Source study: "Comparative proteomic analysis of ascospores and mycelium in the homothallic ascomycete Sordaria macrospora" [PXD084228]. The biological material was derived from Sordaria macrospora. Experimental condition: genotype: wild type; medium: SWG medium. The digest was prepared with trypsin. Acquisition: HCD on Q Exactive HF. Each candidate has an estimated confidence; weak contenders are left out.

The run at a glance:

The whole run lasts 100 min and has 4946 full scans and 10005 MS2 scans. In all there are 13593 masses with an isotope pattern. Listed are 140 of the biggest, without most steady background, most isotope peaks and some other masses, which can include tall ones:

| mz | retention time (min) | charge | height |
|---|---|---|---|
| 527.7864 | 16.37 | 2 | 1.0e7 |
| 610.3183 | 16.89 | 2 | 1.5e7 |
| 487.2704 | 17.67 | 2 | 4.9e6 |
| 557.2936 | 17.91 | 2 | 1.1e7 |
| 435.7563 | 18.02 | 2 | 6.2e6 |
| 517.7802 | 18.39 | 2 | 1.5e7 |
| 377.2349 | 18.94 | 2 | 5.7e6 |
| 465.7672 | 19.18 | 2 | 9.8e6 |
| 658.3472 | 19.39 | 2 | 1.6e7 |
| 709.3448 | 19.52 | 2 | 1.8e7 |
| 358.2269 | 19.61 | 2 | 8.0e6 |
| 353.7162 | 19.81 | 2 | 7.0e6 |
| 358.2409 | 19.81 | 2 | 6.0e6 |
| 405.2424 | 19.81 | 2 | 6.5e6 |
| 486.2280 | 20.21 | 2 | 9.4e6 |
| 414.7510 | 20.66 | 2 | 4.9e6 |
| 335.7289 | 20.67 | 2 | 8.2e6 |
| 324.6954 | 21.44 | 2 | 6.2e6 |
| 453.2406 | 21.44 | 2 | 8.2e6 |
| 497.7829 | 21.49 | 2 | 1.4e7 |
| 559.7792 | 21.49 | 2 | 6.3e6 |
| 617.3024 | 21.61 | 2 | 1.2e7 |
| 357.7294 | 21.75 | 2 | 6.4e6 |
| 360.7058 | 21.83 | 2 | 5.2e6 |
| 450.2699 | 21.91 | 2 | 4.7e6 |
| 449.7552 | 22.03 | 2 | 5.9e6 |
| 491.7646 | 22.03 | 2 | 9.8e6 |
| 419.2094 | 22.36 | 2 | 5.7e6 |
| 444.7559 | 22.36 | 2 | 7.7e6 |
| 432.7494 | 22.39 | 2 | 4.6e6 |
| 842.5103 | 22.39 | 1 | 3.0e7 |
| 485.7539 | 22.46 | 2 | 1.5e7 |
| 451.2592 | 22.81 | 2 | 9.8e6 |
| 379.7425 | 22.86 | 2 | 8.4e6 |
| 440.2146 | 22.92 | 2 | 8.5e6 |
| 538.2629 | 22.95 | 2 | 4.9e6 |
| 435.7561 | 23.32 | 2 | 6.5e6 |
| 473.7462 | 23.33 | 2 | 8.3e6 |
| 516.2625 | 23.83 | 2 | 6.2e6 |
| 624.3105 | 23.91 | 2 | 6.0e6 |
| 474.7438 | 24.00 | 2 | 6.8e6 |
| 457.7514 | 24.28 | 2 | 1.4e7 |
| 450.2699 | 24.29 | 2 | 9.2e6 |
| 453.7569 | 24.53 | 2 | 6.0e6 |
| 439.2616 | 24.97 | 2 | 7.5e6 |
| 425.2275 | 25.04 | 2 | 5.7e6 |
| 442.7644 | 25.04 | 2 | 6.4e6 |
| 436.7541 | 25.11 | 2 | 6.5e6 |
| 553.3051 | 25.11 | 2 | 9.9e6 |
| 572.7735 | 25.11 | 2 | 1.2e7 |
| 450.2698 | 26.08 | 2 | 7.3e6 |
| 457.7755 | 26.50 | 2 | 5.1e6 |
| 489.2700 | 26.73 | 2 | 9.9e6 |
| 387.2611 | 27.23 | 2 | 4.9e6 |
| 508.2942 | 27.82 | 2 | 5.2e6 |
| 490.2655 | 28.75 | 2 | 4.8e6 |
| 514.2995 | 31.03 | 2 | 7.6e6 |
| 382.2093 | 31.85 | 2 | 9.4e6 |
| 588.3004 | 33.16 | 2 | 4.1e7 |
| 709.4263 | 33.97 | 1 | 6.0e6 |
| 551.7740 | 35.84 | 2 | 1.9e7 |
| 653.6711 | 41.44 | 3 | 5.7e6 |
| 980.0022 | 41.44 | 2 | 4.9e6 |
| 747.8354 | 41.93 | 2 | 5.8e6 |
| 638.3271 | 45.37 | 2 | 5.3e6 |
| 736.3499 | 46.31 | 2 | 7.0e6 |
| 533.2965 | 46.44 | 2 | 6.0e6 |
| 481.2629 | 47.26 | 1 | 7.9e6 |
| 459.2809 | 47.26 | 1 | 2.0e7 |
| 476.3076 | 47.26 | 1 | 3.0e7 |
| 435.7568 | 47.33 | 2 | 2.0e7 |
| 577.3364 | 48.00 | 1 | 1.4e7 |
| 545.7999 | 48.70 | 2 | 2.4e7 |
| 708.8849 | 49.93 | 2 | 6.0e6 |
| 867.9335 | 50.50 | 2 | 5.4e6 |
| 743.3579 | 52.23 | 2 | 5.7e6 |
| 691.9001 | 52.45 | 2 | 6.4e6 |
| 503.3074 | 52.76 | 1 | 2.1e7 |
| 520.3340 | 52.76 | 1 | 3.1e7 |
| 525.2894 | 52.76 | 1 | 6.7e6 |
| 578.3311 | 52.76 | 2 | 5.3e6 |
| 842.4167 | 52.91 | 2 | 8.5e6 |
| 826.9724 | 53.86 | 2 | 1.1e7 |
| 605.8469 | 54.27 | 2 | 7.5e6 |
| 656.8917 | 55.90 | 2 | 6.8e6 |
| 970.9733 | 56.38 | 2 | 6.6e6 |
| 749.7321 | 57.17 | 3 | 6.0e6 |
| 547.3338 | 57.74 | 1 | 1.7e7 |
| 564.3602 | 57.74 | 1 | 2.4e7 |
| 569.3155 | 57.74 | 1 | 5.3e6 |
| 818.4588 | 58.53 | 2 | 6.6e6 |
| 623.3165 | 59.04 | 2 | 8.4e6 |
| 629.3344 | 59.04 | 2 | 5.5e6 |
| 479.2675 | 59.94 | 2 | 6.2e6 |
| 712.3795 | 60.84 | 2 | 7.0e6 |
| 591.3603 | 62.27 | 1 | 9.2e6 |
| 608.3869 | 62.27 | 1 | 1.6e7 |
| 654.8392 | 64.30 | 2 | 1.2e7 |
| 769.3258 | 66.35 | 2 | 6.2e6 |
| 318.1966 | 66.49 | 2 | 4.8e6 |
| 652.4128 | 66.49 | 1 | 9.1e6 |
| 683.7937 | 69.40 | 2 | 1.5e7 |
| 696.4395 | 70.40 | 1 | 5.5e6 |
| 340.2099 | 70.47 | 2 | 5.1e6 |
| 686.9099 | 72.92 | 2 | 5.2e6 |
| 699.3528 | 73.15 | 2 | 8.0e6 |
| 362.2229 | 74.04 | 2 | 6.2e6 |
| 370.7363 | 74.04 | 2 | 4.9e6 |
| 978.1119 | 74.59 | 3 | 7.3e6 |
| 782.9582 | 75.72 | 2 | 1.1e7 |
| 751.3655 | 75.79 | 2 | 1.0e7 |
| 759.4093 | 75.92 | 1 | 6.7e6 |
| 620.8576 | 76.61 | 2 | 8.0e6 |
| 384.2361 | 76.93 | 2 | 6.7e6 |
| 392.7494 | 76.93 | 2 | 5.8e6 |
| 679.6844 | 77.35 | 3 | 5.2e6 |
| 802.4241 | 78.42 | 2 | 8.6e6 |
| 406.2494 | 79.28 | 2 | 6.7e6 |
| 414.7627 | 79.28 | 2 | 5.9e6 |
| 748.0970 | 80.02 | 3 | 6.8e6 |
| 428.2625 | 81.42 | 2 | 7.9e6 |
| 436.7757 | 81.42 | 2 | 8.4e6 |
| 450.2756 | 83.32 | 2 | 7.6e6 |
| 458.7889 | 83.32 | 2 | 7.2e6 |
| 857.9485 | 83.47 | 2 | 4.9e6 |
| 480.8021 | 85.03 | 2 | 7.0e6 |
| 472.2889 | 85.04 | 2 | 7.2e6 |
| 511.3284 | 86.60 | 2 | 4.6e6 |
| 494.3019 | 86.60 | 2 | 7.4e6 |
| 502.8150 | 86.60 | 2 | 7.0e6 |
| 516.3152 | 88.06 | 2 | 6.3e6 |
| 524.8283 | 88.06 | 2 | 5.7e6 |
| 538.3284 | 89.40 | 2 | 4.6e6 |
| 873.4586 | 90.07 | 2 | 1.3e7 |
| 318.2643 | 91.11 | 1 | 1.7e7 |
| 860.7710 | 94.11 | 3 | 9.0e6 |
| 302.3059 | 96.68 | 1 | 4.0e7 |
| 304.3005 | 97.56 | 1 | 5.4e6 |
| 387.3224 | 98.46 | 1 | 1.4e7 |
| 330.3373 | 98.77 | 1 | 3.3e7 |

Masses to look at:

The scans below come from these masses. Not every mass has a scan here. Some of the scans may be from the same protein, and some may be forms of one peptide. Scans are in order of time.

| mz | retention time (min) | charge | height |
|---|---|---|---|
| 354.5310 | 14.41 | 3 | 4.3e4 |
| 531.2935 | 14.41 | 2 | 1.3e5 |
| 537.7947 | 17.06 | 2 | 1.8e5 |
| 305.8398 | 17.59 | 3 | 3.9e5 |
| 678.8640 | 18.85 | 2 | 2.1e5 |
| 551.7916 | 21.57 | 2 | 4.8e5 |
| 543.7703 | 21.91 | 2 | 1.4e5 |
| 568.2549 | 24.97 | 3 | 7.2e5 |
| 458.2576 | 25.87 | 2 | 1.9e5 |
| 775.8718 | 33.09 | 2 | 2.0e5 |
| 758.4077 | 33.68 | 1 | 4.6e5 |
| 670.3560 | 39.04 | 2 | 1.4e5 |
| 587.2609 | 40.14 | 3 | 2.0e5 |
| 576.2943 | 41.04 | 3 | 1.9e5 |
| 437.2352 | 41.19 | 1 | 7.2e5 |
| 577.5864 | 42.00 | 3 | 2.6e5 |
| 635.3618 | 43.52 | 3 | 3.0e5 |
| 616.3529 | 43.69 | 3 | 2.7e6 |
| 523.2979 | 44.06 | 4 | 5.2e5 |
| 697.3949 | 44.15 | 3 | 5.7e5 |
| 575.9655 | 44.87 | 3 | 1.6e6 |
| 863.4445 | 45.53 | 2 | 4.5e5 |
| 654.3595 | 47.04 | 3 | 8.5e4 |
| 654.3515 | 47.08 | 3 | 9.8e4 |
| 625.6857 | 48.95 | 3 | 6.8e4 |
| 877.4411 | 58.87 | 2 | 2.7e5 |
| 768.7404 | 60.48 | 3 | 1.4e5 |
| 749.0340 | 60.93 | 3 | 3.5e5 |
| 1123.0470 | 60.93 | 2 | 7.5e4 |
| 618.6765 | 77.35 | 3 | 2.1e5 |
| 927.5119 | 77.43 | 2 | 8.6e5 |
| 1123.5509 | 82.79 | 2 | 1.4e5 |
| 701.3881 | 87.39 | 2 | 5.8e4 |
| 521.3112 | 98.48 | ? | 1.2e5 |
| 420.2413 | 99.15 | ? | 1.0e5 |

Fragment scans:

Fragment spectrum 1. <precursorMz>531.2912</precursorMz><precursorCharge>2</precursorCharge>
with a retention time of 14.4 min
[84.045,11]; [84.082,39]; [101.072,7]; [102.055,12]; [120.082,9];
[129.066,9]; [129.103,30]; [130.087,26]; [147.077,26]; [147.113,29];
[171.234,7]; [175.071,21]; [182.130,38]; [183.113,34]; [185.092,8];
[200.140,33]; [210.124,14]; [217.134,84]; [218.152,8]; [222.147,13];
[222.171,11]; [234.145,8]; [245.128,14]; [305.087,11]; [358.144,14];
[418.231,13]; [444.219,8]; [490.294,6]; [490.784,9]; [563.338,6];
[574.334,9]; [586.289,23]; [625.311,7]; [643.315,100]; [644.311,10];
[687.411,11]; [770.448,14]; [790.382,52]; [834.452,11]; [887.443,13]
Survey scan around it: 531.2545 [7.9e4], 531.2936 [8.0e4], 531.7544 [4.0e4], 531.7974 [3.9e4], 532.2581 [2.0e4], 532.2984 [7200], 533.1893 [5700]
Peak labels: 84.045 [imm Q-NH3]; 84.082 [imm K-NH3]; 101.072 [a1]; 129.103 [y1-H2O]; 130.087 [y1-NH3]; 147.113 [y1]; 200.140 [a2]; 210.124 [b2-H2O]; 234.145 [y2]; 358.144 [b3-NH3]; 418.231 [y4]; 574.334 [y5]; 687.411 [y6]; 834.452 [y7]
Best hit: QVM[+15.9949]IRPSSK
Estimated confidence: high, 99%
Other possibilities: none in contention

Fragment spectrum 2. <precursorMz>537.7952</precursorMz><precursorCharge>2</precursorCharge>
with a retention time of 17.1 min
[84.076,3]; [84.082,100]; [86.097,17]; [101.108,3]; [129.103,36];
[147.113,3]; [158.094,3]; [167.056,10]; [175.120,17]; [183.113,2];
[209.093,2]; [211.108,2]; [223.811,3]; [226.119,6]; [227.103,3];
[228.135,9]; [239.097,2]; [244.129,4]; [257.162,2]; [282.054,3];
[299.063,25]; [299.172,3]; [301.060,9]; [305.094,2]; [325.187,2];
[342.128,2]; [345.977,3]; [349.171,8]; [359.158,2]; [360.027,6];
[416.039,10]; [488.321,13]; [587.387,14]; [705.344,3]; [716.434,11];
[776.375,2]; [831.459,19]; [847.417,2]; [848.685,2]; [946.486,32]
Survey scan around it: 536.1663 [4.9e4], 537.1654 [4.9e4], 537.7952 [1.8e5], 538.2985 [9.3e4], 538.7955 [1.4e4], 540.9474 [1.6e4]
Peak labels: 84.082 [imm K-NH3]; 86.097 [imm L/I]; 101.108 [a1]; 158.094 [y1-NH3]; 175.120 [y1]; 226.119 [b2-H2O]; 227.103 [b2-NH3]; 244.129 [b2]; 257.162 [y2-NH3]; 342.128 [b3-NH3]; 359.158 [b3]; 488.321 [y4]; 587.387 [y5]; 716.434 [y6]; 831.459 [y7]; 946.486 [y8]
Best hit: KDDEVTIVR
Estimated confidence: high, 99%
Other possibilities: none in contention
Probable second peptide in the scan: LNAAGDAISDK (2+, m/z 537.77): 147.113 [y1]; 228.135 [b2]; 299.172 [b3]; 349.171 [y3]; 705.344 [y7]; 847.417 [y9]

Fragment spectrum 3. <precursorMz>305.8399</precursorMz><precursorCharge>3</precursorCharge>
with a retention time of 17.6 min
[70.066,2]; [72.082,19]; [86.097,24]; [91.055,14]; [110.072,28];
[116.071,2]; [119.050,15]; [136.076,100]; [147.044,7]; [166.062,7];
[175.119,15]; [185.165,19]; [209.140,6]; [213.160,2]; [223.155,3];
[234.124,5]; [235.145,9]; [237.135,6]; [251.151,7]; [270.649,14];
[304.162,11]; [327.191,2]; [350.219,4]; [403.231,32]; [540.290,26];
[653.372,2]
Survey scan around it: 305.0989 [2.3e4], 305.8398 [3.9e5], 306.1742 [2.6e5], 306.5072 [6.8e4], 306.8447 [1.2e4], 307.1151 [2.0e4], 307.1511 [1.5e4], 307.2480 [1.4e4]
Peak labels: 72.082 [imm V]; 86.097 [imm L/I]; 110.072 [imm H]; 136.076 [imm Y]; 175.119 [y1]; 185.165 [int. VI-CO]; 209.140 [int. HV-CO]; 213.160 [int. VI]; 223.155 [int. IH-CO]; 235.145 [a2]; 237.135 [int. HV]; 251.151 [int. IH]; 270.649 [y4++]; 304.162 [y2]; 327.191 [y5++]; 350.219 [int. VIH]; 403.231 [y3]; 540.290 [y4]; 653.372 [y5]
Best hit: YVIHVER
Estimated confidence: high, 99%
Other possibilities: none in contention

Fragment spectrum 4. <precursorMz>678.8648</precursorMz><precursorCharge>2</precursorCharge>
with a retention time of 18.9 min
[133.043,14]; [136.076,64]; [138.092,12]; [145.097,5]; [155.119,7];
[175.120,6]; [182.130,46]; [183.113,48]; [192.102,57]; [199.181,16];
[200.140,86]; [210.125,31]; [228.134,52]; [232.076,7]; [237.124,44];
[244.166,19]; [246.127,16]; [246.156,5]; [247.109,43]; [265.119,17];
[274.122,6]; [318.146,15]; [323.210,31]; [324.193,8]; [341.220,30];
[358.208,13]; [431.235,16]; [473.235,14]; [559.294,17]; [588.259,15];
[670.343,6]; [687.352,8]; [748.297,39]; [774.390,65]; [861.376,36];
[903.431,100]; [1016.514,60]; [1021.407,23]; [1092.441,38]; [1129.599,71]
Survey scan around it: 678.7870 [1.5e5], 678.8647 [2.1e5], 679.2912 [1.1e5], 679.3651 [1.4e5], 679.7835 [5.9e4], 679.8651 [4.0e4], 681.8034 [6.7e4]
Peak labels: 175.120 [y1]; 200.140 [a2]; 210.125 [b2-H2O]; 228.134 [b2]; 246.156 [y2]; 323.210 [b3-H2O]; 324.193 [b3-NH3]; 341.220 [b3]; 431.235 [y4]; 559.294 [y5]; 687.352 [y6]; 774.390 [y7]; 903.431 [y8]; 1016.514 [y9]; 1129.599 [y10]
Best hit: QVLIESQQANAR
Estimated confidence: high, 99%
Other possibilities: none in contention

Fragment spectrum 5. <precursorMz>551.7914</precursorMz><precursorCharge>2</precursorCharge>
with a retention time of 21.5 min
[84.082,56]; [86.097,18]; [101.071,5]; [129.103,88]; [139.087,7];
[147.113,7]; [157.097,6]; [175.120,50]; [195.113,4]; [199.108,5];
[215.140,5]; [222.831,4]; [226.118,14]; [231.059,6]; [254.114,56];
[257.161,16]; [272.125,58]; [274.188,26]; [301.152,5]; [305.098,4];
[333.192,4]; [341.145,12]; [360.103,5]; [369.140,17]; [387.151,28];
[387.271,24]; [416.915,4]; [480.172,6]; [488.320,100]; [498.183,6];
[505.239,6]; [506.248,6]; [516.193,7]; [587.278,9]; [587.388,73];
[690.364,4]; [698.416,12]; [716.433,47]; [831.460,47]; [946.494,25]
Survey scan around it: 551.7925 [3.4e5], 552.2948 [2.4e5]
Against scan 2, this peptide measures about 27.99 Da heavier. The peaks in common include scan 2's y1, y4, y5, y6, y7 and y8. Shifted by that mass: that scan's b2 to 272.125, b3 to 387.151.
Peak labels: 84.082 [imm K-NH3]; 86.097 [imm L/I]; 129.103 [a1]; 157.097 [b1]; 175.120 [y1]; 215.140 [int. TI]; 231.059 [int. DD]; 254.114 [b2-H2O]; 257.161 [y2-NH3]; 272.125 [b2]; 274.188 [y2]; 360.103 [int. DDE]; 369.140 [b3-H2O]; 387.151 [b3]; 387.271 [y3]; 488.320 [y4]; 498.183 [b4-H2O]; 516.193 [b4]; 587.388 [y5]; 698.416 [y6-H2O]; 716.433 [y6]; 831.460 [y7]; 946.494 [y8]
Best hit: [+27.9949]-KDDEVTIVR
Estimated confidence: fairly high, 90%
Other possibilities: none in contention

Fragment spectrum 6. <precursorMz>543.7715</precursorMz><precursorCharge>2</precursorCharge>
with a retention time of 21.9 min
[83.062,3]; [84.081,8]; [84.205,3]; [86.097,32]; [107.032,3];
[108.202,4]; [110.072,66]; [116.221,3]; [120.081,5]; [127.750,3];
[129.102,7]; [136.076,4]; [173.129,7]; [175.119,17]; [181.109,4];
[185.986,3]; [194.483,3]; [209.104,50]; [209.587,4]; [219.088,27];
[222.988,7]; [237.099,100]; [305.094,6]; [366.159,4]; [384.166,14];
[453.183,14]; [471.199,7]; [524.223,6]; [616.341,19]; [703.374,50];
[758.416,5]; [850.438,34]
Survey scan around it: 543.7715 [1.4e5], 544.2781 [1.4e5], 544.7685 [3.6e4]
Peak labels: 110.072 [imm H]; 120.081 [imm F]; 175.119 [y1]; 209.104 [a2]; 219.088 [b2-H2O]; 237.099 [b2]; 366.159 [b3-H2O]; 384.166 [b3]; 453.183 [b4-H2O]; 471.199 [b4]; 524.223 [b5-H2O]; 616.341 [y6]; 703.374 [y7]; 850.438 [y8]
Best hit: [+27.9949]-AHFSAPSSVR
Estimated confidence: low, 40%
Other possibilities: other (low, 60%)

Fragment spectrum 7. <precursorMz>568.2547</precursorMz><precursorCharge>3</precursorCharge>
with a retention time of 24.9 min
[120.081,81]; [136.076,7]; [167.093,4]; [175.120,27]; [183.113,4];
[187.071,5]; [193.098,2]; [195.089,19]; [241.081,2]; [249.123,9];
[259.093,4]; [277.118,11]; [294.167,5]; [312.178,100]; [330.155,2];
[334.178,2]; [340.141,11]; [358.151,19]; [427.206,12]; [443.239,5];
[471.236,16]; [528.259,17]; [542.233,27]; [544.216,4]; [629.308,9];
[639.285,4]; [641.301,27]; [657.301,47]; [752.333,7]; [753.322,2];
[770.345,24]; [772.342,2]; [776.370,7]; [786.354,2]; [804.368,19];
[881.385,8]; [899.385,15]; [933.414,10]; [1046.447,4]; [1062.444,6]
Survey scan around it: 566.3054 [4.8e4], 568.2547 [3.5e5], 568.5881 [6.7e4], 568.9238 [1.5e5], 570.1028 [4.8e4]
Peak labels: 120.081 [imm F]; 136.076 [imm Y]; 167.093 [a2]; 175.120 [y1]; 187.071 [int. GE]; 195.089 [b2]; 241.081 [int. EE-H2O]; 249.123 [int. EF-CO]; 259.093 [int. EE]; 277.118 [int. EF]; 294.167 [y2-H2O]; 312.178 [y2]; 330.155 [a3]; 334.178 [int. GYI]; 340.141 [b3-H2O]; 358.151 [b3]; 427.206 [y3]; 443.239 [a4]; 471.236 [b4]; 528.259 [b5]; 542.233 [y4]; 629.308 [a6]; 639.285 [b6-H2O]; 641.301 [y5]; 657.301 [b6]; 752.333 [y6-H2O]; 753.322 [y6-NH3]; 770.345 [y6]; 776.370 [a7]; 786.354 [b7-H2O]; 804.368 [b7]; 881.385 [y7-H2O]; 899.385 [y7]; 933.414 [b8]; 1046.447 [y8]
Best hit: HGYIGEFEEVDDHR
Estimated confidence: high, 99%
Other possibilities: none in contention

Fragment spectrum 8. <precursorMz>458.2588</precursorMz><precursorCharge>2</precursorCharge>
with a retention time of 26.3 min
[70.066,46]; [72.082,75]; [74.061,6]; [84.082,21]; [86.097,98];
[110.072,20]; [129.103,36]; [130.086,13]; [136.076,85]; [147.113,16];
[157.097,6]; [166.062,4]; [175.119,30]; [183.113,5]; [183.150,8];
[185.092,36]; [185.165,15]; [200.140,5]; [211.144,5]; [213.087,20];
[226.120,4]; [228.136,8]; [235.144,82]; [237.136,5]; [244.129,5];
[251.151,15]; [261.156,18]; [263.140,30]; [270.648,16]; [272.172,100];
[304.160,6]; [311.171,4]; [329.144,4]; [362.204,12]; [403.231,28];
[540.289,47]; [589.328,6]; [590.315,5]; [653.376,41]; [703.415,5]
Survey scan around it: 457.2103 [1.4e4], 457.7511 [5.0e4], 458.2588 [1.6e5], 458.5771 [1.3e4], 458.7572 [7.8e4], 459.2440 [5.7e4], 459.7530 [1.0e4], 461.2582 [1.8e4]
Same neutral mass as scan 3, at another charge, but 9 min later. The peaks in common include scan 3's y1, y2, y3, y4, y4++ and y5.
Peak labels: 72.082 [imm V]; 86.097 [imm L/I]; 110.072 [imm H]; 136.076 [imm Y]; 175.119 [y1]; 235.144 [a2]; 237.136 [int. HV]; 251.151 [int. IH]; 263.140 [b2]; 270.648 [y4++]; 304.160 [y2]; 403.231 [y3]; 540.289 [y4]; 653.376 [y5]
Best hit: YVIHVER
Estimated confidence: high, 99%
Other possibilities: none in contention

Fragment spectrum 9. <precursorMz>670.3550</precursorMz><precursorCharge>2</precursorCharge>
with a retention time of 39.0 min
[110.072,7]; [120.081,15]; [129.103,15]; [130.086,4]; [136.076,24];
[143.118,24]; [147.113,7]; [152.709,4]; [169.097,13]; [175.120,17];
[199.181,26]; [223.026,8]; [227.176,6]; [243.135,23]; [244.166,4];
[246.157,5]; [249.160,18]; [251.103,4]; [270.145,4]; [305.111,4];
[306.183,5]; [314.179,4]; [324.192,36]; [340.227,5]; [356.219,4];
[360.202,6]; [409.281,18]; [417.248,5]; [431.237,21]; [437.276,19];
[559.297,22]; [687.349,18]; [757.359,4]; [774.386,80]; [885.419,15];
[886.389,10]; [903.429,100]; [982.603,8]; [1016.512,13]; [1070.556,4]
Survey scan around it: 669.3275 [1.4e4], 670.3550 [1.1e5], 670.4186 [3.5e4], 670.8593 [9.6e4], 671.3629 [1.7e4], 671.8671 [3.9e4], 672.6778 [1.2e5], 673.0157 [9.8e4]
Compared with scan 4, this peptide measures about 17.02 Da lighter. Recurring here: scan 4's y1, y2, y4, y5, y6, y7, y8 and y9. Shifted by that mass: scan 4's b3 to 324.192.
Peak labels: 175.120 [y1]; 199.181 [int. LI-CO]; 227.176 [int. LI]; 243.135 [int. IE]; 246.157 [y2]; 306.183 [b3-H2O]; 324.192 [b3]; 356.219 [int. LIE]; 360.202 [y3]; 409.281 [a4]; 431.237 [y4]; 437.276 [b4]; 559.297 [y5]; 687.349 [y6]; 757.359 [y7-NH3]; 774.386 [y7]; 885.419 [y8-H2O]; 903.429 [y8]; 1016.512 [y9]
Best hit: [-17.0265]-QVLIESQQANAR
Estimated confidence: high, 99%
Other possibilities: none in contention

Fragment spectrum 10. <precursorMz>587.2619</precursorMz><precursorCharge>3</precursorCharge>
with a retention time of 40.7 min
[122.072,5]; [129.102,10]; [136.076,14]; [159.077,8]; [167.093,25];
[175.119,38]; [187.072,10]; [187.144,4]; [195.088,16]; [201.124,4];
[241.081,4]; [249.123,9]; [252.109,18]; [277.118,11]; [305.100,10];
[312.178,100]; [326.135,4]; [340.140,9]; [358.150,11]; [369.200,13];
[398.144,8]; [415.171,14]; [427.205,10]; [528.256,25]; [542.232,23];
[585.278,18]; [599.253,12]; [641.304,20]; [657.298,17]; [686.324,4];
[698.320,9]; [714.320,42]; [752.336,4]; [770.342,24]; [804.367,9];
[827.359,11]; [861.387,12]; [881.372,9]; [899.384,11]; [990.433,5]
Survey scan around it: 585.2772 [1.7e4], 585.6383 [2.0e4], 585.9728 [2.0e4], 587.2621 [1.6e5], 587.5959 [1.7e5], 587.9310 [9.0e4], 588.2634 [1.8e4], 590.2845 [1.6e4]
Peak labels: 136.076 [imm Y]; 159.077 [int. GE-CO]; 167.093 [a1]; 175.119 [y1]; 187.072 [int. GE]; 249.123 [int. EF-CO]; 252.109 [b2]; 277.118 [int. EF]; 312.178 [y2]; 415.171 [b3]; 427.205 [y3]; 528.256 [b4]; 542.232 [y4]; 585.278 [b5]; 641.304 [y5]; 686.324 [a6]; 714.320 [b6]; 752.336 [y6-H2O]; 770.342 [y6]; 861.387 [b7]; 881.372 [y7-H2O]; 899.384 [y7]; 990.433 [b8]
Best hit: H[+57.0215]GYIGEFEEVDDHR
Estimated confidence: low, 45%
Other possibilities: [+57.0215]-HGYIGEFEEVDDHR (low, 45%)

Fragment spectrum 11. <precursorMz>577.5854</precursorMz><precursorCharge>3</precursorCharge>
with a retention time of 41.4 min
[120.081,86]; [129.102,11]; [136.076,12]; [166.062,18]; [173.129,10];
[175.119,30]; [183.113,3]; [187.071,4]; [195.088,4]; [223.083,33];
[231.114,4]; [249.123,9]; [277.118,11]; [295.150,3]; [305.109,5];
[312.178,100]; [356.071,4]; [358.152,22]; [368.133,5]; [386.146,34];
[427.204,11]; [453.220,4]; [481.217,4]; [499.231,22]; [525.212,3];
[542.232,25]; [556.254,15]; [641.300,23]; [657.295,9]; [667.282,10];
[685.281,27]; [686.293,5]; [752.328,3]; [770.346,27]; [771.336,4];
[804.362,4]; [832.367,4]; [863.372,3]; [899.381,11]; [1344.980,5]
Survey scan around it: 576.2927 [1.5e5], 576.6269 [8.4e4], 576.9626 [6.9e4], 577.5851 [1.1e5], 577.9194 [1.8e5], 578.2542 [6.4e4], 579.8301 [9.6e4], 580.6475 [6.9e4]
Relative to scan 7, this peptide measures about 27.99 Da heavier. Recurring here: scan 7's y1, y2, y3, y4, y5, y6 and y7. Moved by the same mass: scan 7's b2 to 223.083, b3 to 386.146, b4 to 499.231, b5 to 556.254, b7 to 832.367.
Peak labels: 120.081 [imm F]; 136.076 [imm Y]; 166.062 [b1]; 175.119 [y1]; 187.071 [int. GE]; 195.088 [a2]; 223.083 [b2]; 249.123 [int. EF-CO]; 277.118 [int. EF]; 295.150 [y2-NH3]; 312.178 [y2]; 358.152 [a3]; 368.133 [b3-H2O]; 386.146 [b3]; 427.204 [y3]; 481.217 [b4-H2O]; 499.231 [b4]; 525.212 [y4-NH3]; 542.232 [y4]; 556.254 [b5]; 641.300 [y5]; 667.282 [b6-H2O]; 752.328 [y6-H2O]; 770.346 [y6]; 832.367 [b7]; 899.381 [y7]
Best hit: [+27.9949]-HGYIGEFEEVDDHR
Estimated confidence: fairly high, 90%
Other possibilities: none in contention

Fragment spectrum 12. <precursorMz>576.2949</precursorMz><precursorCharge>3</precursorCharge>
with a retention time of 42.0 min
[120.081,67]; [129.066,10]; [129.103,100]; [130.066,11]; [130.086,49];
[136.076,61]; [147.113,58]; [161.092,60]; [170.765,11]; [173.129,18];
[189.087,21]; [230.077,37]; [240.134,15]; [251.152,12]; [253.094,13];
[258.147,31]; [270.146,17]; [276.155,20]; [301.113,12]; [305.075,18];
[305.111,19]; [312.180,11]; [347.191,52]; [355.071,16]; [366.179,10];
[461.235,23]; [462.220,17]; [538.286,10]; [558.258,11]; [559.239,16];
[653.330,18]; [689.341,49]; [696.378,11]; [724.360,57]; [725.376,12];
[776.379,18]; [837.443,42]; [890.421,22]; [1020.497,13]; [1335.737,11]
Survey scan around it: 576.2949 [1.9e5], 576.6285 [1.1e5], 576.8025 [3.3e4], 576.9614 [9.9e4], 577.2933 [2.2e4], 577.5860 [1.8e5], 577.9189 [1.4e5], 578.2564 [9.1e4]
Peak labels: 129.103 [y1-H2O]; 130.066 [y2-NH3++]; 130.086 [y1-NH3]; 147.113 [y1]; 161.092 [a2]; 189.087 [b2]; 230.077 [int. NN[+0.9840]]; 251.152 [int. LH]; 253.094 [int. HD]; 258.147 [y2-H2O]; 270.146 [b3-H2O]; 276.155 [y2]; 301.113 [int. NN[+0.9840]A]; 347.191 [y3]; 366.179 [int. LHD]; 462.220 [y4]; 558.258 [y5-H2O]; 559.239 [y5-NH3]; 653.330 [b6]; 689.341 [y6]; 724.360 [b7]; 776.379 [y7]; 837.443 [b8]; 890.421 [y8]
Best hit: TSVLHDALNSINN[+0.9840]AEK
Estimated confidence: medium, 75%
Other possibilities: TSVLHDALNSIN[+0.9840]NAEK (very low, 25%)

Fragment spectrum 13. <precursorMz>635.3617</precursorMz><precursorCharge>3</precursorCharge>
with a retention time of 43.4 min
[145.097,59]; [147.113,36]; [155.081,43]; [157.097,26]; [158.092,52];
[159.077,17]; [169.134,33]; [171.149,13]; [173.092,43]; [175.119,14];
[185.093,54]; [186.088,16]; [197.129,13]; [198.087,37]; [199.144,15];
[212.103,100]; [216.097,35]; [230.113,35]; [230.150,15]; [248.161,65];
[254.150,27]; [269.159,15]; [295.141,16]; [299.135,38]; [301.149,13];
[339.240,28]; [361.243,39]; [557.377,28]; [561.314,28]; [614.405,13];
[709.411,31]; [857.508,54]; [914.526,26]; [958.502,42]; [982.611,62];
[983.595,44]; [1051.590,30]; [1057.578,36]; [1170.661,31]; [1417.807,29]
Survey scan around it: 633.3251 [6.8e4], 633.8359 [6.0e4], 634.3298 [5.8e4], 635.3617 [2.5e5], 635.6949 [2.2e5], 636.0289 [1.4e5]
Peak labels: 145.097 [a2]; 147.113 [y1]; 155.081 [b2-H2O]; 157.097 [int. VG]; 159.077 [int. TG]; 169.134 [int. VP-CO]; 171.149 [int. VV-CO]; 173.092 [b2]; 185.093 [int. PS]; 197.129 [int. VP]; 198.087 [int. GAS-H2O]; 199.144 [int. VV]; 212.103 [b3-H2O]; 216.097 [int. GAS]; 230.113 [b3]; 230.150 [y2-H2O]; 248.161 [y2]; 254.150 [int. PVG]; 299.135 [int. PSN]; 301.149 [b4]; 361.243 [y3]; 561.314 [int. PVGIH[+57.0215]]; 709.411 [y13++]; 857.508 [y8]; 1051.590 [y9]; 1417.807 [y13]
Best hit: ATGASVPVGIH[+57.0215]PSNVVITK
Estimated confidence: medium, 70%
Other possibilities: other (very low, 30%)

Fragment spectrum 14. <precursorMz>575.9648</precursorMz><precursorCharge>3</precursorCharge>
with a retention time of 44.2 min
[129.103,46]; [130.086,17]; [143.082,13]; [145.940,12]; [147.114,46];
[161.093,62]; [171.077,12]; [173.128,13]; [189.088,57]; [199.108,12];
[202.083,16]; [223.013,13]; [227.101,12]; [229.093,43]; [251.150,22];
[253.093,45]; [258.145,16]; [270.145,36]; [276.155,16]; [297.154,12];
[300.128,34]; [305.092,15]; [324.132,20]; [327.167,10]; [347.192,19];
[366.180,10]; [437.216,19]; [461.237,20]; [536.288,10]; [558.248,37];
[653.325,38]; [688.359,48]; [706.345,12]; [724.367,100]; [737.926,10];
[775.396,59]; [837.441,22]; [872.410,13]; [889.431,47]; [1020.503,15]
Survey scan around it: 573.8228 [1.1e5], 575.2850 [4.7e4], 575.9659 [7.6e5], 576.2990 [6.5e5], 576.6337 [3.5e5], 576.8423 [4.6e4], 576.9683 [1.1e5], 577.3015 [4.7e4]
Peak labels: 129.103 [y1-H2O]; 130.086 [y1-NH3]; 147.114 [y1]; 161.093 [a2]; 171.077 [b2-H2O]; 189.088 [b2]; 202.083 [int. NS]; 229.093 [int. NN]; 251.150 [int. LH]; 253.093 [int. HD]; 258.145 [y2-H2O]; 270.145 [b3-H2O]; 276.155 [y2]; 300.128 [int. NNA]; 324.132 [int. HDA]; 327.167 [b6++]; 347.192 [y3]; 366.180 [int. LHD]; 437.216 [int. LHDA]; 461.237 [y4]; 558.248 [y5-NH3]; 653.325 [b6]; 688.359 [y6]; 706.345 [b7-H2O]; 724.367 [b7]; 775.396 [y7]; 837.441 [b8]; 872.410 [y8-NH3]; 889.431 [y8]; 1020.503 [b10-H2O]
Best hit: TSVLHDALNSINNAEK
Estimated confidence: high, 99%
Other possibilities: none in contention

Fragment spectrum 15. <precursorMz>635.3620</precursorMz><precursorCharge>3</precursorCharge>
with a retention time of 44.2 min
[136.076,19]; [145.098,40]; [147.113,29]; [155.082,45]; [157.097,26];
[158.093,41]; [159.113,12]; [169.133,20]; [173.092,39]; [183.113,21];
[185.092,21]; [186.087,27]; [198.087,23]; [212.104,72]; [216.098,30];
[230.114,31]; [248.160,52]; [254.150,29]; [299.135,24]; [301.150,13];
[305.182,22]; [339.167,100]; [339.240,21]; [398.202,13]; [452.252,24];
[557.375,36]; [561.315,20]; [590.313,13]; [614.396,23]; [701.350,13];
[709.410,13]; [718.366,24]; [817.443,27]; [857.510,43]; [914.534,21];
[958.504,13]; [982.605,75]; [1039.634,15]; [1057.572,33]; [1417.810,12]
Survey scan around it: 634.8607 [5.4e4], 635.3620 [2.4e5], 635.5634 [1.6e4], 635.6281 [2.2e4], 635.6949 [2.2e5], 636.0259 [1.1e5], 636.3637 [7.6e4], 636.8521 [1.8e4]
Peak labels: 145.098 [a2]; 147.113 [y1]; 155.082 [b2-H2O]; 173.092 [b2]; 198.087 [int. GAS-H2O]; 212.104 [b3-H2O]; 216.098 [int. GAS]; 230.114 [b3]; 248.160 [y2]; 254.150 [int. PVG]; 299.135 [int. PSN]; 301.150 [b4]; 398.202 [int. PSNV]; 561.315 [int. PVGIH[+57.0215]]; 709.410 [y13++]; 857.510 [y8]; 1417.810 [y13]
Best hit: ATGASVPVGIH[+57.0215]PSNVVITK
Estimated confidence: very low, 35%
Other possibilities: other (medium, 65%)

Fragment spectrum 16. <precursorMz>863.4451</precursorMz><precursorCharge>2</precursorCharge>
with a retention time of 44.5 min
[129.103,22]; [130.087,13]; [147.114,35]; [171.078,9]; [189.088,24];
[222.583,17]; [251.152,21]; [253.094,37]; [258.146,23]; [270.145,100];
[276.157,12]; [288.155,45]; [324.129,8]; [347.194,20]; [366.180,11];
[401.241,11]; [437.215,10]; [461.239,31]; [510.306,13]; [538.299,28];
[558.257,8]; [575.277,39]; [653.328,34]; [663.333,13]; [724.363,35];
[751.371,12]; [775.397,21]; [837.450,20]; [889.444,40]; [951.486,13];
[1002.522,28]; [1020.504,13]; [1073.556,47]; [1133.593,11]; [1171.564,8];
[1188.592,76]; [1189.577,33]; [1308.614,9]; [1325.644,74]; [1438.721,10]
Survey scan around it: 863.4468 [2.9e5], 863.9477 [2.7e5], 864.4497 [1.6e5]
The same neutral mass as scan 14, in a different charge state and at about the same time. Shared peaks include scan 14's b7, b8, y1, y2, y3, y4, y7 and y8.
Peak labels: 129.103 [y1-H2O]; 130.087 [y1-NH3]; 147.114 [y1]; 171.078 [b2-H2O]; 189.088 [b2]; 251.152 [int. LH]; 253.094 [int. HD]; 258.146 [y2-H2O]; 270.145 [b3-H2O]; 276.157 [y2]; 288.155 [b3]; 324.129 [int. HDA]; 347.194 [y3]; 366.180 [int. LHD]; 401.241 [b4]; 437.215 [int. LHDA]; 461.239 [y4]; 510.306 [a5]; 538.299 [b5]; 558.257 [y5-NH3]; 575.277 [y5]; 653.328 [b6]; 663.333 [y12++]; 724.363 [b7]; 775.397 [y7]; 837.450 [b8]; 889.444 [y8]; 951.486 [b9]; 1002.522 [y9]; 1020.504 [b10-H2O]; 1073.556 [y10]; 1133.593 [b11-H2O]; 1171.564 [y11-NH3]; 1188.592 [y11]; 1308.614 [y12-NH3]; 1325.644 [y12]; 1438.721 [y13]
Best hit: TSVLHDALNSINNAEK
Estimated confidence: high, 99%
Other possibilities: none in contention

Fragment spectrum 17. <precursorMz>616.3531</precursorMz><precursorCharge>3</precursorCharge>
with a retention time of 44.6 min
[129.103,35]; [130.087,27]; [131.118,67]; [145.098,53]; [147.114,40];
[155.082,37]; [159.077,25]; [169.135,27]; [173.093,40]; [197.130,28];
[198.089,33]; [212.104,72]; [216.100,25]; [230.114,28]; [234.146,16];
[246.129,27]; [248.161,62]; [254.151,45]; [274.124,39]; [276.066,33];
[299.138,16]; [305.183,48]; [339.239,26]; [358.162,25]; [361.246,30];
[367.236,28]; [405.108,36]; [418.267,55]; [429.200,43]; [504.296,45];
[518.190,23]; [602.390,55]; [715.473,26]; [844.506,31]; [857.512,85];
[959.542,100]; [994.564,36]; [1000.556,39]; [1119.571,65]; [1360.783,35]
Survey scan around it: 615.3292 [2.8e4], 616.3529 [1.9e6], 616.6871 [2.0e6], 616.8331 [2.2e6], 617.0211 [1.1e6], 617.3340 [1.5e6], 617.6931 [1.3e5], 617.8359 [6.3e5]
Peak labels: 129.103 [y1-H2O]; 130.087 [y1-NH3]; 145.098 [a2]; 147.114 [y1]; 155.082 [b2-H2O]; 173.093 [b2]; 198.089 [int. GAS-H2O]; 212.104 [b3-H2O]; 216.100 [int. GAS]; 230.114 [b3]; 248.161 [y2]; 254.151 [int. PVG]; 299.138 [int. PSN]; 361.246 [y3]; 367.236 [int. PVGI]; 504.296 [int. PVGIH]; 857.512 [y8]; 994.564 [y9]; 1360.783 [y13]
Best hit: ATGASVPVGIHPSNVVITK
Estimated confidence: fairly high, 90%
Other possibilities: none in contention

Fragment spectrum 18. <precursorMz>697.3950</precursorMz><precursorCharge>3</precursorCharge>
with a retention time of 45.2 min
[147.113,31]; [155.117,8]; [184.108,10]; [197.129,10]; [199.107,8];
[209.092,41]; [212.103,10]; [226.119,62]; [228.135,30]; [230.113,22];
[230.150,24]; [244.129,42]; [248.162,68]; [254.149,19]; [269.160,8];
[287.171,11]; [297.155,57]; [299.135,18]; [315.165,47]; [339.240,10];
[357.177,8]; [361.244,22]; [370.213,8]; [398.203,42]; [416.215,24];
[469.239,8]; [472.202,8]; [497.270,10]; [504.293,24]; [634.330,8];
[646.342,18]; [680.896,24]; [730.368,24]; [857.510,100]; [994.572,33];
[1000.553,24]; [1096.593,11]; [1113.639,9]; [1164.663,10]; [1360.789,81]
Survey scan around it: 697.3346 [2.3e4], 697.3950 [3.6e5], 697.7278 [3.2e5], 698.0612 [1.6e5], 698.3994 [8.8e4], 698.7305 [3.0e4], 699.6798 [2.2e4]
Relative to scan 17, this peptide measures about 243.13 Da heavier. The peaks in common include scan 17's y1, y2, y3, y8, y9 and y13. Shifted by that mass: that scan's b2 to 416.215 (b4 here).
Peak labels: 147.113 [y1]; 197.129 [int. VP]; 212.103 [int. ATG-H2O]; 226.119 [b2-H2O]; 230.113 [int. ATG]; 230.150 [y2-H2O]; 244.129 [b2]; 248.162 [y2]; 254.149 [int. PVG]; 287.171 [a3]; 297.155 [b3-H2O]; 299.135 [int. PSN]; 315.165 [b3]; 357.177 [b8-NH3++]; 361.244 [y3]; 398.203 [b4-H2O]; 416.215 [b4]; 497.270 [int. PSNVV]; 504.293 [int. PVGIH]; 680.896 [y13++]; 730.368 [b8]; 857.510 [y8]; 994.572 [y9]; 1096.593 [b12]; 1164.663 [y11]; 1360.789 [y13]
Best hit: DKATGASVPVGIHPSNVVITK
Estimated confidence: high, 99%
Other possibilities: none in contention

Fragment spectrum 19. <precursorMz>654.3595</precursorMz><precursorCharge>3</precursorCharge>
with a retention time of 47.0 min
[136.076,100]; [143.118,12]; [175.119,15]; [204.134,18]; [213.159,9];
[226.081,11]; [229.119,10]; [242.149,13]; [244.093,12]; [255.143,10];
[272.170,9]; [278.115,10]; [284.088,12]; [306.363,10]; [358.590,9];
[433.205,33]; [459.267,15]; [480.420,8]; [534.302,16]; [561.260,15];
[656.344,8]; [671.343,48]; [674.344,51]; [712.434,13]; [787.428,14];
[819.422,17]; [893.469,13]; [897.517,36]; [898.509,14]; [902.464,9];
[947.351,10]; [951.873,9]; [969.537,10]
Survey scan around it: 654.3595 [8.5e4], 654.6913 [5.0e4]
Peak labels: 136.076 [imm Y]; 204.134 [y2]; 242.149 [int. LQ]; 278.115 [int. NY]; 433.205 [y4]; 561.260 [y5]; 674.344 [y6]; 712.434 [b8]; 787.428 [y7]; 897.517 [b10]
Best hit: KLALASGAANYNILQNN[+0.9840]GK
Estimated confidence: fairly high, 85%
Other possibilities: KLALASGAANYNILQN[+0.9840]NGK (very low, 5%)

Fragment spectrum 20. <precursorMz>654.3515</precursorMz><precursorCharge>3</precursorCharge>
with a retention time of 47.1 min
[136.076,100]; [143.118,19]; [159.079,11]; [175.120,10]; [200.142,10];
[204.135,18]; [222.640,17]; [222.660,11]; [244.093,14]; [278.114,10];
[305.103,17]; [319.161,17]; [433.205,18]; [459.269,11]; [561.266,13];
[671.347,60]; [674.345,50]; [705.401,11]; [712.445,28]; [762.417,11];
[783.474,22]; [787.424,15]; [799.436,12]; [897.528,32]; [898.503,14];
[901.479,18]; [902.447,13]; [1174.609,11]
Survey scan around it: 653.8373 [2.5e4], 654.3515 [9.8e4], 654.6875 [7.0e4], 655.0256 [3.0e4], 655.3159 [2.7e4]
Same precursor as scan 19 and at about the same time. The peaks in common include scan 19's b8, b10, y2, y4, y5, y6 and y7.
Peak labels: 136.076 [imm Y]; 159.079 [int. AS]; 204.135 [y2]; 278.114 [int. NY]; 319.161 [y3]; 433.205 [y4]; 561.266 [y5]; 674.345 [y6]; 712.445 [b8]; 783.474 [b9]; 787.424 [y7]; 897.528 [b10]; 901.479 [y8]; 1174.609 [b12]
Best hit: KLALASGAANYNILQNN[+0.9840]GK
Estimated confidence: high, 98%
Other possibilities: none in contention

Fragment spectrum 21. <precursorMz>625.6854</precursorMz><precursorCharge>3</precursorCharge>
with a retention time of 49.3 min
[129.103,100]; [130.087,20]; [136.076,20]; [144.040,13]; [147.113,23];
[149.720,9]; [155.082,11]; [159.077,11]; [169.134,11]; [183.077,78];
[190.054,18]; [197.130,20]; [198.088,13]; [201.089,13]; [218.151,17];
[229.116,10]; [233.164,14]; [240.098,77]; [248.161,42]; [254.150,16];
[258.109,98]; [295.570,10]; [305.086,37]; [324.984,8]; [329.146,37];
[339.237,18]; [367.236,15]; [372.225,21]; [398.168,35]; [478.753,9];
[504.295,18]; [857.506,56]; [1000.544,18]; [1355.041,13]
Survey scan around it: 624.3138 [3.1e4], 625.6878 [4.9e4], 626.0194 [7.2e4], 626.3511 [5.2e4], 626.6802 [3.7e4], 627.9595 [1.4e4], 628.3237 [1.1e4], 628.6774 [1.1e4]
Peak labels: 129.103 [y1-H2O]; 130.087 [y1-NH3]; 147.113 [y1]; 159.077 [int. TG]; 169.134 [int. VP-CO]; 183.077 [b2-H2O]; 197.130 [int. VP]; 201.089 [b2]; 240.098 [b3-H2O]; 248.161 [y2]; 254.150 [int. PVG]; 258.109 [b3]; 329.146 [b4]; 367.236 [int. PVGI]; 398.168 [b5-H2O]; 504.295 [int. PVGIH]; 857.506 [y8]
Best hit: [+27.9949]-ATGASVPVGIHPSNVVITK
Estimated confidence: low, 40%
Other possibilities: other (low, 60%)

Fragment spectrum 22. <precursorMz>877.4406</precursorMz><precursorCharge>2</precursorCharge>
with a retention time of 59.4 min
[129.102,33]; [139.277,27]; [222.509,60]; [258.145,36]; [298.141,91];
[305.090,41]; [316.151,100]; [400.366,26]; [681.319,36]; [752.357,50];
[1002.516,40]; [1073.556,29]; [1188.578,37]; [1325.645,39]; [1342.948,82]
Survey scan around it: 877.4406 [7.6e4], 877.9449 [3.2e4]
Peak labels: 129.102 [y1-H2O]; 258.145 [y2-H2O]; 298.141 [b3-H2O]; 316.151 [b3]; 681.319 [b6]; 752.357 [b7]; 1002.516 [y9]; 1073.556 [y10]; 1188.578 [y11]; 1325.645 [y12]
Best hit: [+27.9949]-TSVLHDALNSINNAEK
Estimated confidence: very low, 35%
Other possibilities: other (medium, 65%)

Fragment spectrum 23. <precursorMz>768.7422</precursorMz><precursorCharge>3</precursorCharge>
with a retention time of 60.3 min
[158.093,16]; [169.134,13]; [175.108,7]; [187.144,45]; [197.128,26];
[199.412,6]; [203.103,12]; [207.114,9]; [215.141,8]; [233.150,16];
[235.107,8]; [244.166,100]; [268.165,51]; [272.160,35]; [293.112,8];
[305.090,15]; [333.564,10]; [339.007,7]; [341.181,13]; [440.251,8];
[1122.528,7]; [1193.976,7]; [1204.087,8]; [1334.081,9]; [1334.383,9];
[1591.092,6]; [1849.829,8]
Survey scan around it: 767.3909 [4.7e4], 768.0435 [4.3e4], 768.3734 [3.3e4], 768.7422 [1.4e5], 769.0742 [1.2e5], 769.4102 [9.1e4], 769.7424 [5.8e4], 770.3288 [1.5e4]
Peak labels: no assignments
Best hit: not identified

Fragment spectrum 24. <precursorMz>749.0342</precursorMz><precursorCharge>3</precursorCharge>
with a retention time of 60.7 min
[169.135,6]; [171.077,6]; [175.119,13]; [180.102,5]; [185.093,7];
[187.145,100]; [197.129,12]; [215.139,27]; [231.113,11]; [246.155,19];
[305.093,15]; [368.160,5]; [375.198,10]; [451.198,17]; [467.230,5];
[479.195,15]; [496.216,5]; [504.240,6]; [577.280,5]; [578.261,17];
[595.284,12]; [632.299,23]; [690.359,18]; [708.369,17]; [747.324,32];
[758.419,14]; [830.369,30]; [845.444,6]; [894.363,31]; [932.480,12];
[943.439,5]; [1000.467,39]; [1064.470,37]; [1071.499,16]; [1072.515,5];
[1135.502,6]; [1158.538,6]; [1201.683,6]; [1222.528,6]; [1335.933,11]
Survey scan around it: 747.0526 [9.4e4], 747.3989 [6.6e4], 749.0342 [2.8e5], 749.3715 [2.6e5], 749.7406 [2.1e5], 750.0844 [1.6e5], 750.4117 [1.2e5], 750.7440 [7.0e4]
Peak labels: 175.119 [y1]; 187.145 [int. LT-CO]; 197.129 [int. LT-H2O]; 215.139 [int. LT]; 246.155 [y2]; 368.160 [int. FGY]; 375.198 [y3]; 467.230 [int. FGYV]; 479.195 [b4-NH3]; 496.216 [b4]; 504.240 [y4]; 577.280 [b5-H2O]; 578.261 [b5-NH3]; 595.284 [b5]; 632.299 [y5]; 690.359 [b6-H2O]; 708.369 [b6]; 747.324 [y6]; 894.363 [y7]; 943.439 [y8-CH4SO]; 1000.467 [y9-CH4SO]; 1064.470 [y9]; 1071.499 [y10-CH4SO]; 1135.502 [y10]; 1158.538 [y11-CH4SO]; 1222.528 [y11]
Best hit: QFGYVILTTSAGIM[+15.9949]DQEEAR
Estimated confidence: high, 99%
Other possibilities: none in contention

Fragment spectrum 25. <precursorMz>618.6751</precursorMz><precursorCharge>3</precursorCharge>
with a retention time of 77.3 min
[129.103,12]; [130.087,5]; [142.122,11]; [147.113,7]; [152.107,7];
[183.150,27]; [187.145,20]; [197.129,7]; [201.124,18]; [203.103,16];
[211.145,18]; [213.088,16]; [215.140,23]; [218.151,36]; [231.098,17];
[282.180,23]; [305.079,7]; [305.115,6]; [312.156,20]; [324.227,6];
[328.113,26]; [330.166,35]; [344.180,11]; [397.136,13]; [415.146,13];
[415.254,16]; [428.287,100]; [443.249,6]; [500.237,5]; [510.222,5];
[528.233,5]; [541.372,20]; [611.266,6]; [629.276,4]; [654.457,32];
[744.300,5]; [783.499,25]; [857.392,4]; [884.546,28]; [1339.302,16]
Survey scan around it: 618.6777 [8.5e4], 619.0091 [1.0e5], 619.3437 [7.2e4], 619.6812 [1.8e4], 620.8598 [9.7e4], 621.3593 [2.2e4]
Peak labels: 129.103 [y1-H2O]; 130.087 [y1-NH3]; 147.113 [y1]; 183.150 [int. IP-CO]; 187.145 [a2]; 197.129 [b2-H2O]; 201.124 [y2-NH3]; 203.103 [int. TE-CO]; 211.145 [int. IP]; 213.088 [int. PD]; 215.140 [b2]; 218.151 [y2]; 231.098 [int. TE]; 282.180 [int. PIA]; 312.156 [b3-H2O]; 324.227 [int. LLP]; 328.113 [int. PDD]; 330.166 [b3]; 344.180 [int. LTE]; 415.146 [int. PDDS]; 415.254 [a4]; 428.287 [y4]; 443.249 [b4]; 528.233 [int. PDDSL]; 541.372 [y5]; 629.276 [int. PDDSLT]; 654.457 [y6]; 783.499 [y7]; 857.392 [b8]; 884.546 [y8]
Best hit: LTDIPDDSLTELLPIAK
Estimated confidence: high, 99%
Other possibilities: none in contention

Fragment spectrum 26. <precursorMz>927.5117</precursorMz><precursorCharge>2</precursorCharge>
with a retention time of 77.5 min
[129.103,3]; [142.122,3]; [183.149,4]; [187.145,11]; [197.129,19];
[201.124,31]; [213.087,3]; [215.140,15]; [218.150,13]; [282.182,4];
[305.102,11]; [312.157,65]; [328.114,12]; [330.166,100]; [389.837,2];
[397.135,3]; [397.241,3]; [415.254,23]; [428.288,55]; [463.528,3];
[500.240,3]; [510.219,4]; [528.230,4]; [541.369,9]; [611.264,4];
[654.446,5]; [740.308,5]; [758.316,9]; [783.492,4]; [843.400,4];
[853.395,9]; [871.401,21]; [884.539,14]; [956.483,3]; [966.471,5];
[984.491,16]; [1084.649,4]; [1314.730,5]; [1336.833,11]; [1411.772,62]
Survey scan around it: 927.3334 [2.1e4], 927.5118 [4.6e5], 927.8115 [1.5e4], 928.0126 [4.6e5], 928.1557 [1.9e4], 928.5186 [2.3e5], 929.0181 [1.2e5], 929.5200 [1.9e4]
Same neutral mass as scan 25, in a different charge state and at about the same time. Recurring here: that scan's b2, b3, y2, y4, y5, y6, y7 and y8.
Peak labels: 129.103 [y1-H2O]; 187.145 [a2]; 197.129 [b2-H2O]; 201.124 [y2-NH3]; 213.087 [int. PD]; 215.140 [b2]; 218.150 [y2]; 282.182 [int. PIA]; 312.157 [b3-H2O]; 328.114 [int. PDD]; 330.166 [b3]; 428.288 [y4]; 528.230 [int. PDDSL]; 541.369 [y5]; 654.446 [y6]; 783.492 [y7]; 884.539 [y8]; 1084.649 [y10]; 1314.730 [y12]; 1411.772 [y13]
Best hit: LTDIPDDSLTELLPIAK
Estimated confidence: high, 99%
Other possibilities: none in contention

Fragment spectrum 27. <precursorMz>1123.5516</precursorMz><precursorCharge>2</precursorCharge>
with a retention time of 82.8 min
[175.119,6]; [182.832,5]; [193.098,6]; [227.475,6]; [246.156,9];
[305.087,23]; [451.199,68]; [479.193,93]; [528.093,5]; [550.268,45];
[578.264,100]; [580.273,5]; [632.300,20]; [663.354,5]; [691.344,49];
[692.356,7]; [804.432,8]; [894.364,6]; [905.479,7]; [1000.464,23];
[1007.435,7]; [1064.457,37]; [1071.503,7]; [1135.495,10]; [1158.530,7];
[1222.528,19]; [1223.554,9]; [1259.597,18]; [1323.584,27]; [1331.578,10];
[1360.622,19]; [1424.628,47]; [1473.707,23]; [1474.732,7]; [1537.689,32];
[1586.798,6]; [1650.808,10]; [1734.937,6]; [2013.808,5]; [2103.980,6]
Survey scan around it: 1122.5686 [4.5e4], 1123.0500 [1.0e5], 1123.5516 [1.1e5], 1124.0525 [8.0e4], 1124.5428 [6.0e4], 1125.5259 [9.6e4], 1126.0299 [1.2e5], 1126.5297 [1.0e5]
Peak labels: 175.119 [y1]; 246.156 [y2]; 479.193 [b4-NH3]; 578.264 [b5-NH3]; 632.300 [y5]; 691.344 [b6-NH3]; 804.432 [b7-NH3]; 894.364 [y7]; 905.479 [b8-NH3]; 1000.464 [y9-CH4SO]; 1007.435 [y8]; 1064.457 [y9]; 1071.503 [y10-CH4SO]; 1135.495 [y10]; 1158.530 [y11-CH4SO]; 1222.528 [y11]; 1323.584 [y12]; 1424.628 [y13]; 1473.707 [y14-CH4SO]; 1537.689 [y14]; 1586.798 [y15-CH4SO]; 1650.808 [y15]
Best hit: QFGYVILTTSAGIM[+15.9949]DQEEAR isolated at M+1
Estimated confidence: fairly high, 95%
Other possibilities: none in contention

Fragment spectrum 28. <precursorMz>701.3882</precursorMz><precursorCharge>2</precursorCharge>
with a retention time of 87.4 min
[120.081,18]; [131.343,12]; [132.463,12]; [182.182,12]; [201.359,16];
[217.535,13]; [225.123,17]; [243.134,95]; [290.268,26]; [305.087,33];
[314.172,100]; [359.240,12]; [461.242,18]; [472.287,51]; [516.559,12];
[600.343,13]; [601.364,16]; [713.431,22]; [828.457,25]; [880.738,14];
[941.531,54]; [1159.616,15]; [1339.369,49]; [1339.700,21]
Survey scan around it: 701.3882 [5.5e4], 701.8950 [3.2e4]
Peak labels: 120.081 [imm F]; 225.123 [b2-H2O]; 243.134 [b2]; 314.172 [b3]; 461.242 [b4]; 472.287 [y4]; 600.343 [y5]; 713.431 [y6]; 828.457 [y7]; 941.531 [y8]
Best hit: [+27.9949]-TLAFLDIQPLSR
Estimated confidence: fairly high, 90%
Other possibilities: none in contention

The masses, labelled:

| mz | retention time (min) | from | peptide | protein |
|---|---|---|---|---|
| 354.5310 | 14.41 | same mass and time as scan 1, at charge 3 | QVM[+15.9949]IRPSSK | 40S ribosomal protein S22 (A0A8S8ZTY7) |
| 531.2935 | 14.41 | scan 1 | QVM[+15.9949]IRPSSK | 40S ribosomal protein S22 (A0A8S8ZTY7) |
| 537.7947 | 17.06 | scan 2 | KDDEVTIVR | KOW domain-containing protein (A0A8S8ZH19) |
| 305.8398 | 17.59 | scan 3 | YVIHVER | KOW domain-containing protein (A0A8S8ZH19) |
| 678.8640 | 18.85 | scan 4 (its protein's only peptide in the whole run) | QVLIESQQANAR | Mitochondrial import inner membrane translocase subunit (A0A8S8ZHJ8) (rests on one peptide) |
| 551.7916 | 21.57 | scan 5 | [+27.9949]-KDDEVTIVR | KOW domain-containing protein (A0A8S8ZH19) |
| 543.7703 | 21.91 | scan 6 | [+27.9949]-AHFSAPSSVR (only a guess) | KOW domain-containing protein (A0A8S8ZH19), if the peptide is right |
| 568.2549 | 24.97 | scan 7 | HGYIGEFEEVDDHR | 40S ribosomal protein S22 (A0A8S8ZTY7) |
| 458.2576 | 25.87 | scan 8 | YVIHVER | KOW domain-containing protein (A0A8S8ZH19) |
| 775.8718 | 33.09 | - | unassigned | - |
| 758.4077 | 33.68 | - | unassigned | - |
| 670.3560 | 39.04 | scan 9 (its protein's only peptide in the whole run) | [-17.0265]-QVLIESQQANAR | Mitochondrial import inner membrane translocase subunit (A0A8S8ZHJ8) (rests on one peptide) |
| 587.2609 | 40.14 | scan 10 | H[+57.0215]GYIGEFEEVDDHR (site uncertain) | 40S ribosomal protein S22 (A0A8S8ZTY7) |
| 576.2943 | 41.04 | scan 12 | TSVLHDALNSINN[+0.9840]AEK (site uncertain) | 40S ribosomal protein S22 (A0A8S8ZTY7) |
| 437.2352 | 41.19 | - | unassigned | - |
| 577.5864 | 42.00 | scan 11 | [+27.9949]-HGYIGEFEEVDDHR | 40S ribosomal protein S22 (A0A8S8ZTY7) |
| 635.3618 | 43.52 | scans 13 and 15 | ATGASVPVGIH[+57.0215]PSNVVITK (uncertain) | KOW domain-containing protein (A0A8S8ZH19), if the peptide is right |
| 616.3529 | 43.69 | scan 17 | ATGASVPVGIHPSNVVITK | KOW domain-containing protein (A0A8S8ZH19) |
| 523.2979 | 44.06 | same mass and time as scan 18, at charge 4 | DKATGASVPVGIHPSNVVITK | KOW domain-containing protein (A0A8S8ZH19) |
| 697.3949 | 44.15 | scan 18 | DKATGASVPVGIHPSNVVITK | KOW domain-containing protein (A0A8S8ZH19) |
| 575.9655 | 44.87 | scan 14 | TSVLHDALNSINNAEK | 40S ribosomal protein S22 (A0A8S8ZTY7) |
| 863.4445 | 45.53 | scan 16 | TSVLHDALNSINNAEK | 40S ribosomal protein S22 (A0A8S8ZTY7) |
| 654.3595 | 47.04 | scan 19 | KLALASGAANYNILQNN[+0.9840]GK (site uncertain) | Adenosine 5'-monophosphoramidase HNT1 (A0A8S9A0D2) |
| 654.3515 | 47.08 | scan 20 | KLALASGAANYNILQNN[+0.9840]GK | Adenosine 5'-monophosphoramidase HNT1 (A0A8S9A0D2) |
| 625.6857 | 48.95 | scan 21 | [+27.9949]-ATGASVPVGIHPSNVVITK (only a guess) | KOW domain-containing protein (A0A8S8ZH19), if the peptide is right |
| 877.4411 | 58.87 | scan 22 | [+27.9949]-TSVLHDALNSINNAEK (only a guess) | 40S ribosomal protein S22 (A0A8S8ZTY7), if the peptide is right |
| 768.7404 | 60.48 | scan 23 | unassigned | - |
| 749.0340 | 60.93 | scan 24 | QFGYVILTTSAGIM[+15.9949]DQEEAR | 40S ribosomal protein S22 (A0A8S8ZTY7) |
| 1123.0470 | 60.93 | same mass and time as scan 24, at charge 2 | QFGYVILTTSAGIM[+15.9949]DQEEAR | 40S ribosomal protein S22 (A0A8S8ZTY7) |
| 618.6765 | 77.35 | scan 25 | LTDIPDDSLTELLPIAK | Adenosine 5'-monophosphoramidase HNT1 (A0A8S9A0D2) |
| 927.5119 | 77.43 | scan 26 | LTDIPDDSLTELLPIAK | Adenosine 5'-monophosphoramidase HNT1 (A0A8S9A0D2) |
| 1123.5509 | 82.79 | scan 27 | QFGYVILTTSAGIM[+15.9949]DQEEAR isolated at M+1 | 40S ribosomal protein S22 (A0A8S8ZTY7) |
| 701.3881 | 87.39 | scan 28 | [+27.9949]-TLAFLDIQPLSR | Adenosine 5'-monophosphoramidase HNT1 (A0A8S9A0D2) |
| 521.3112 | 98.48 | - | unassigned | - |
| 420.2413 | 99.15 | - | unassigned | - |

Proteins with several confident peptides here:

- Scans 1, 7, 10, 11, 12, 14, 16, 24 and 27: 4 peptides of 40S ribosomal protein S22 (SMACR_02193, A0A8S8ZTY7). These scans cover residues 4-19, 24-32, 44-57 and 98-117 of its 130 residues. Scan 22 may belong here too.
- Scans 2, 3, 5, 8, 17 and 18: 4 peptides of KOW domain-containing protein (SMACR_07803, A0A8S8ZH19). These scans cover residues 148-156, 174-180 and 184-204 of its 232 residues. Scans 6, 13, 15 and 21 may belong here too.
- Scans 19, 20, 25, 26 and 28: 3 peptides of Adenosine 5'-monophosphoramidase HNT1 (SMACR_05912, A0A8S9A0D2). These scans cover residues 41-52 and 66-101 of its 149 residues.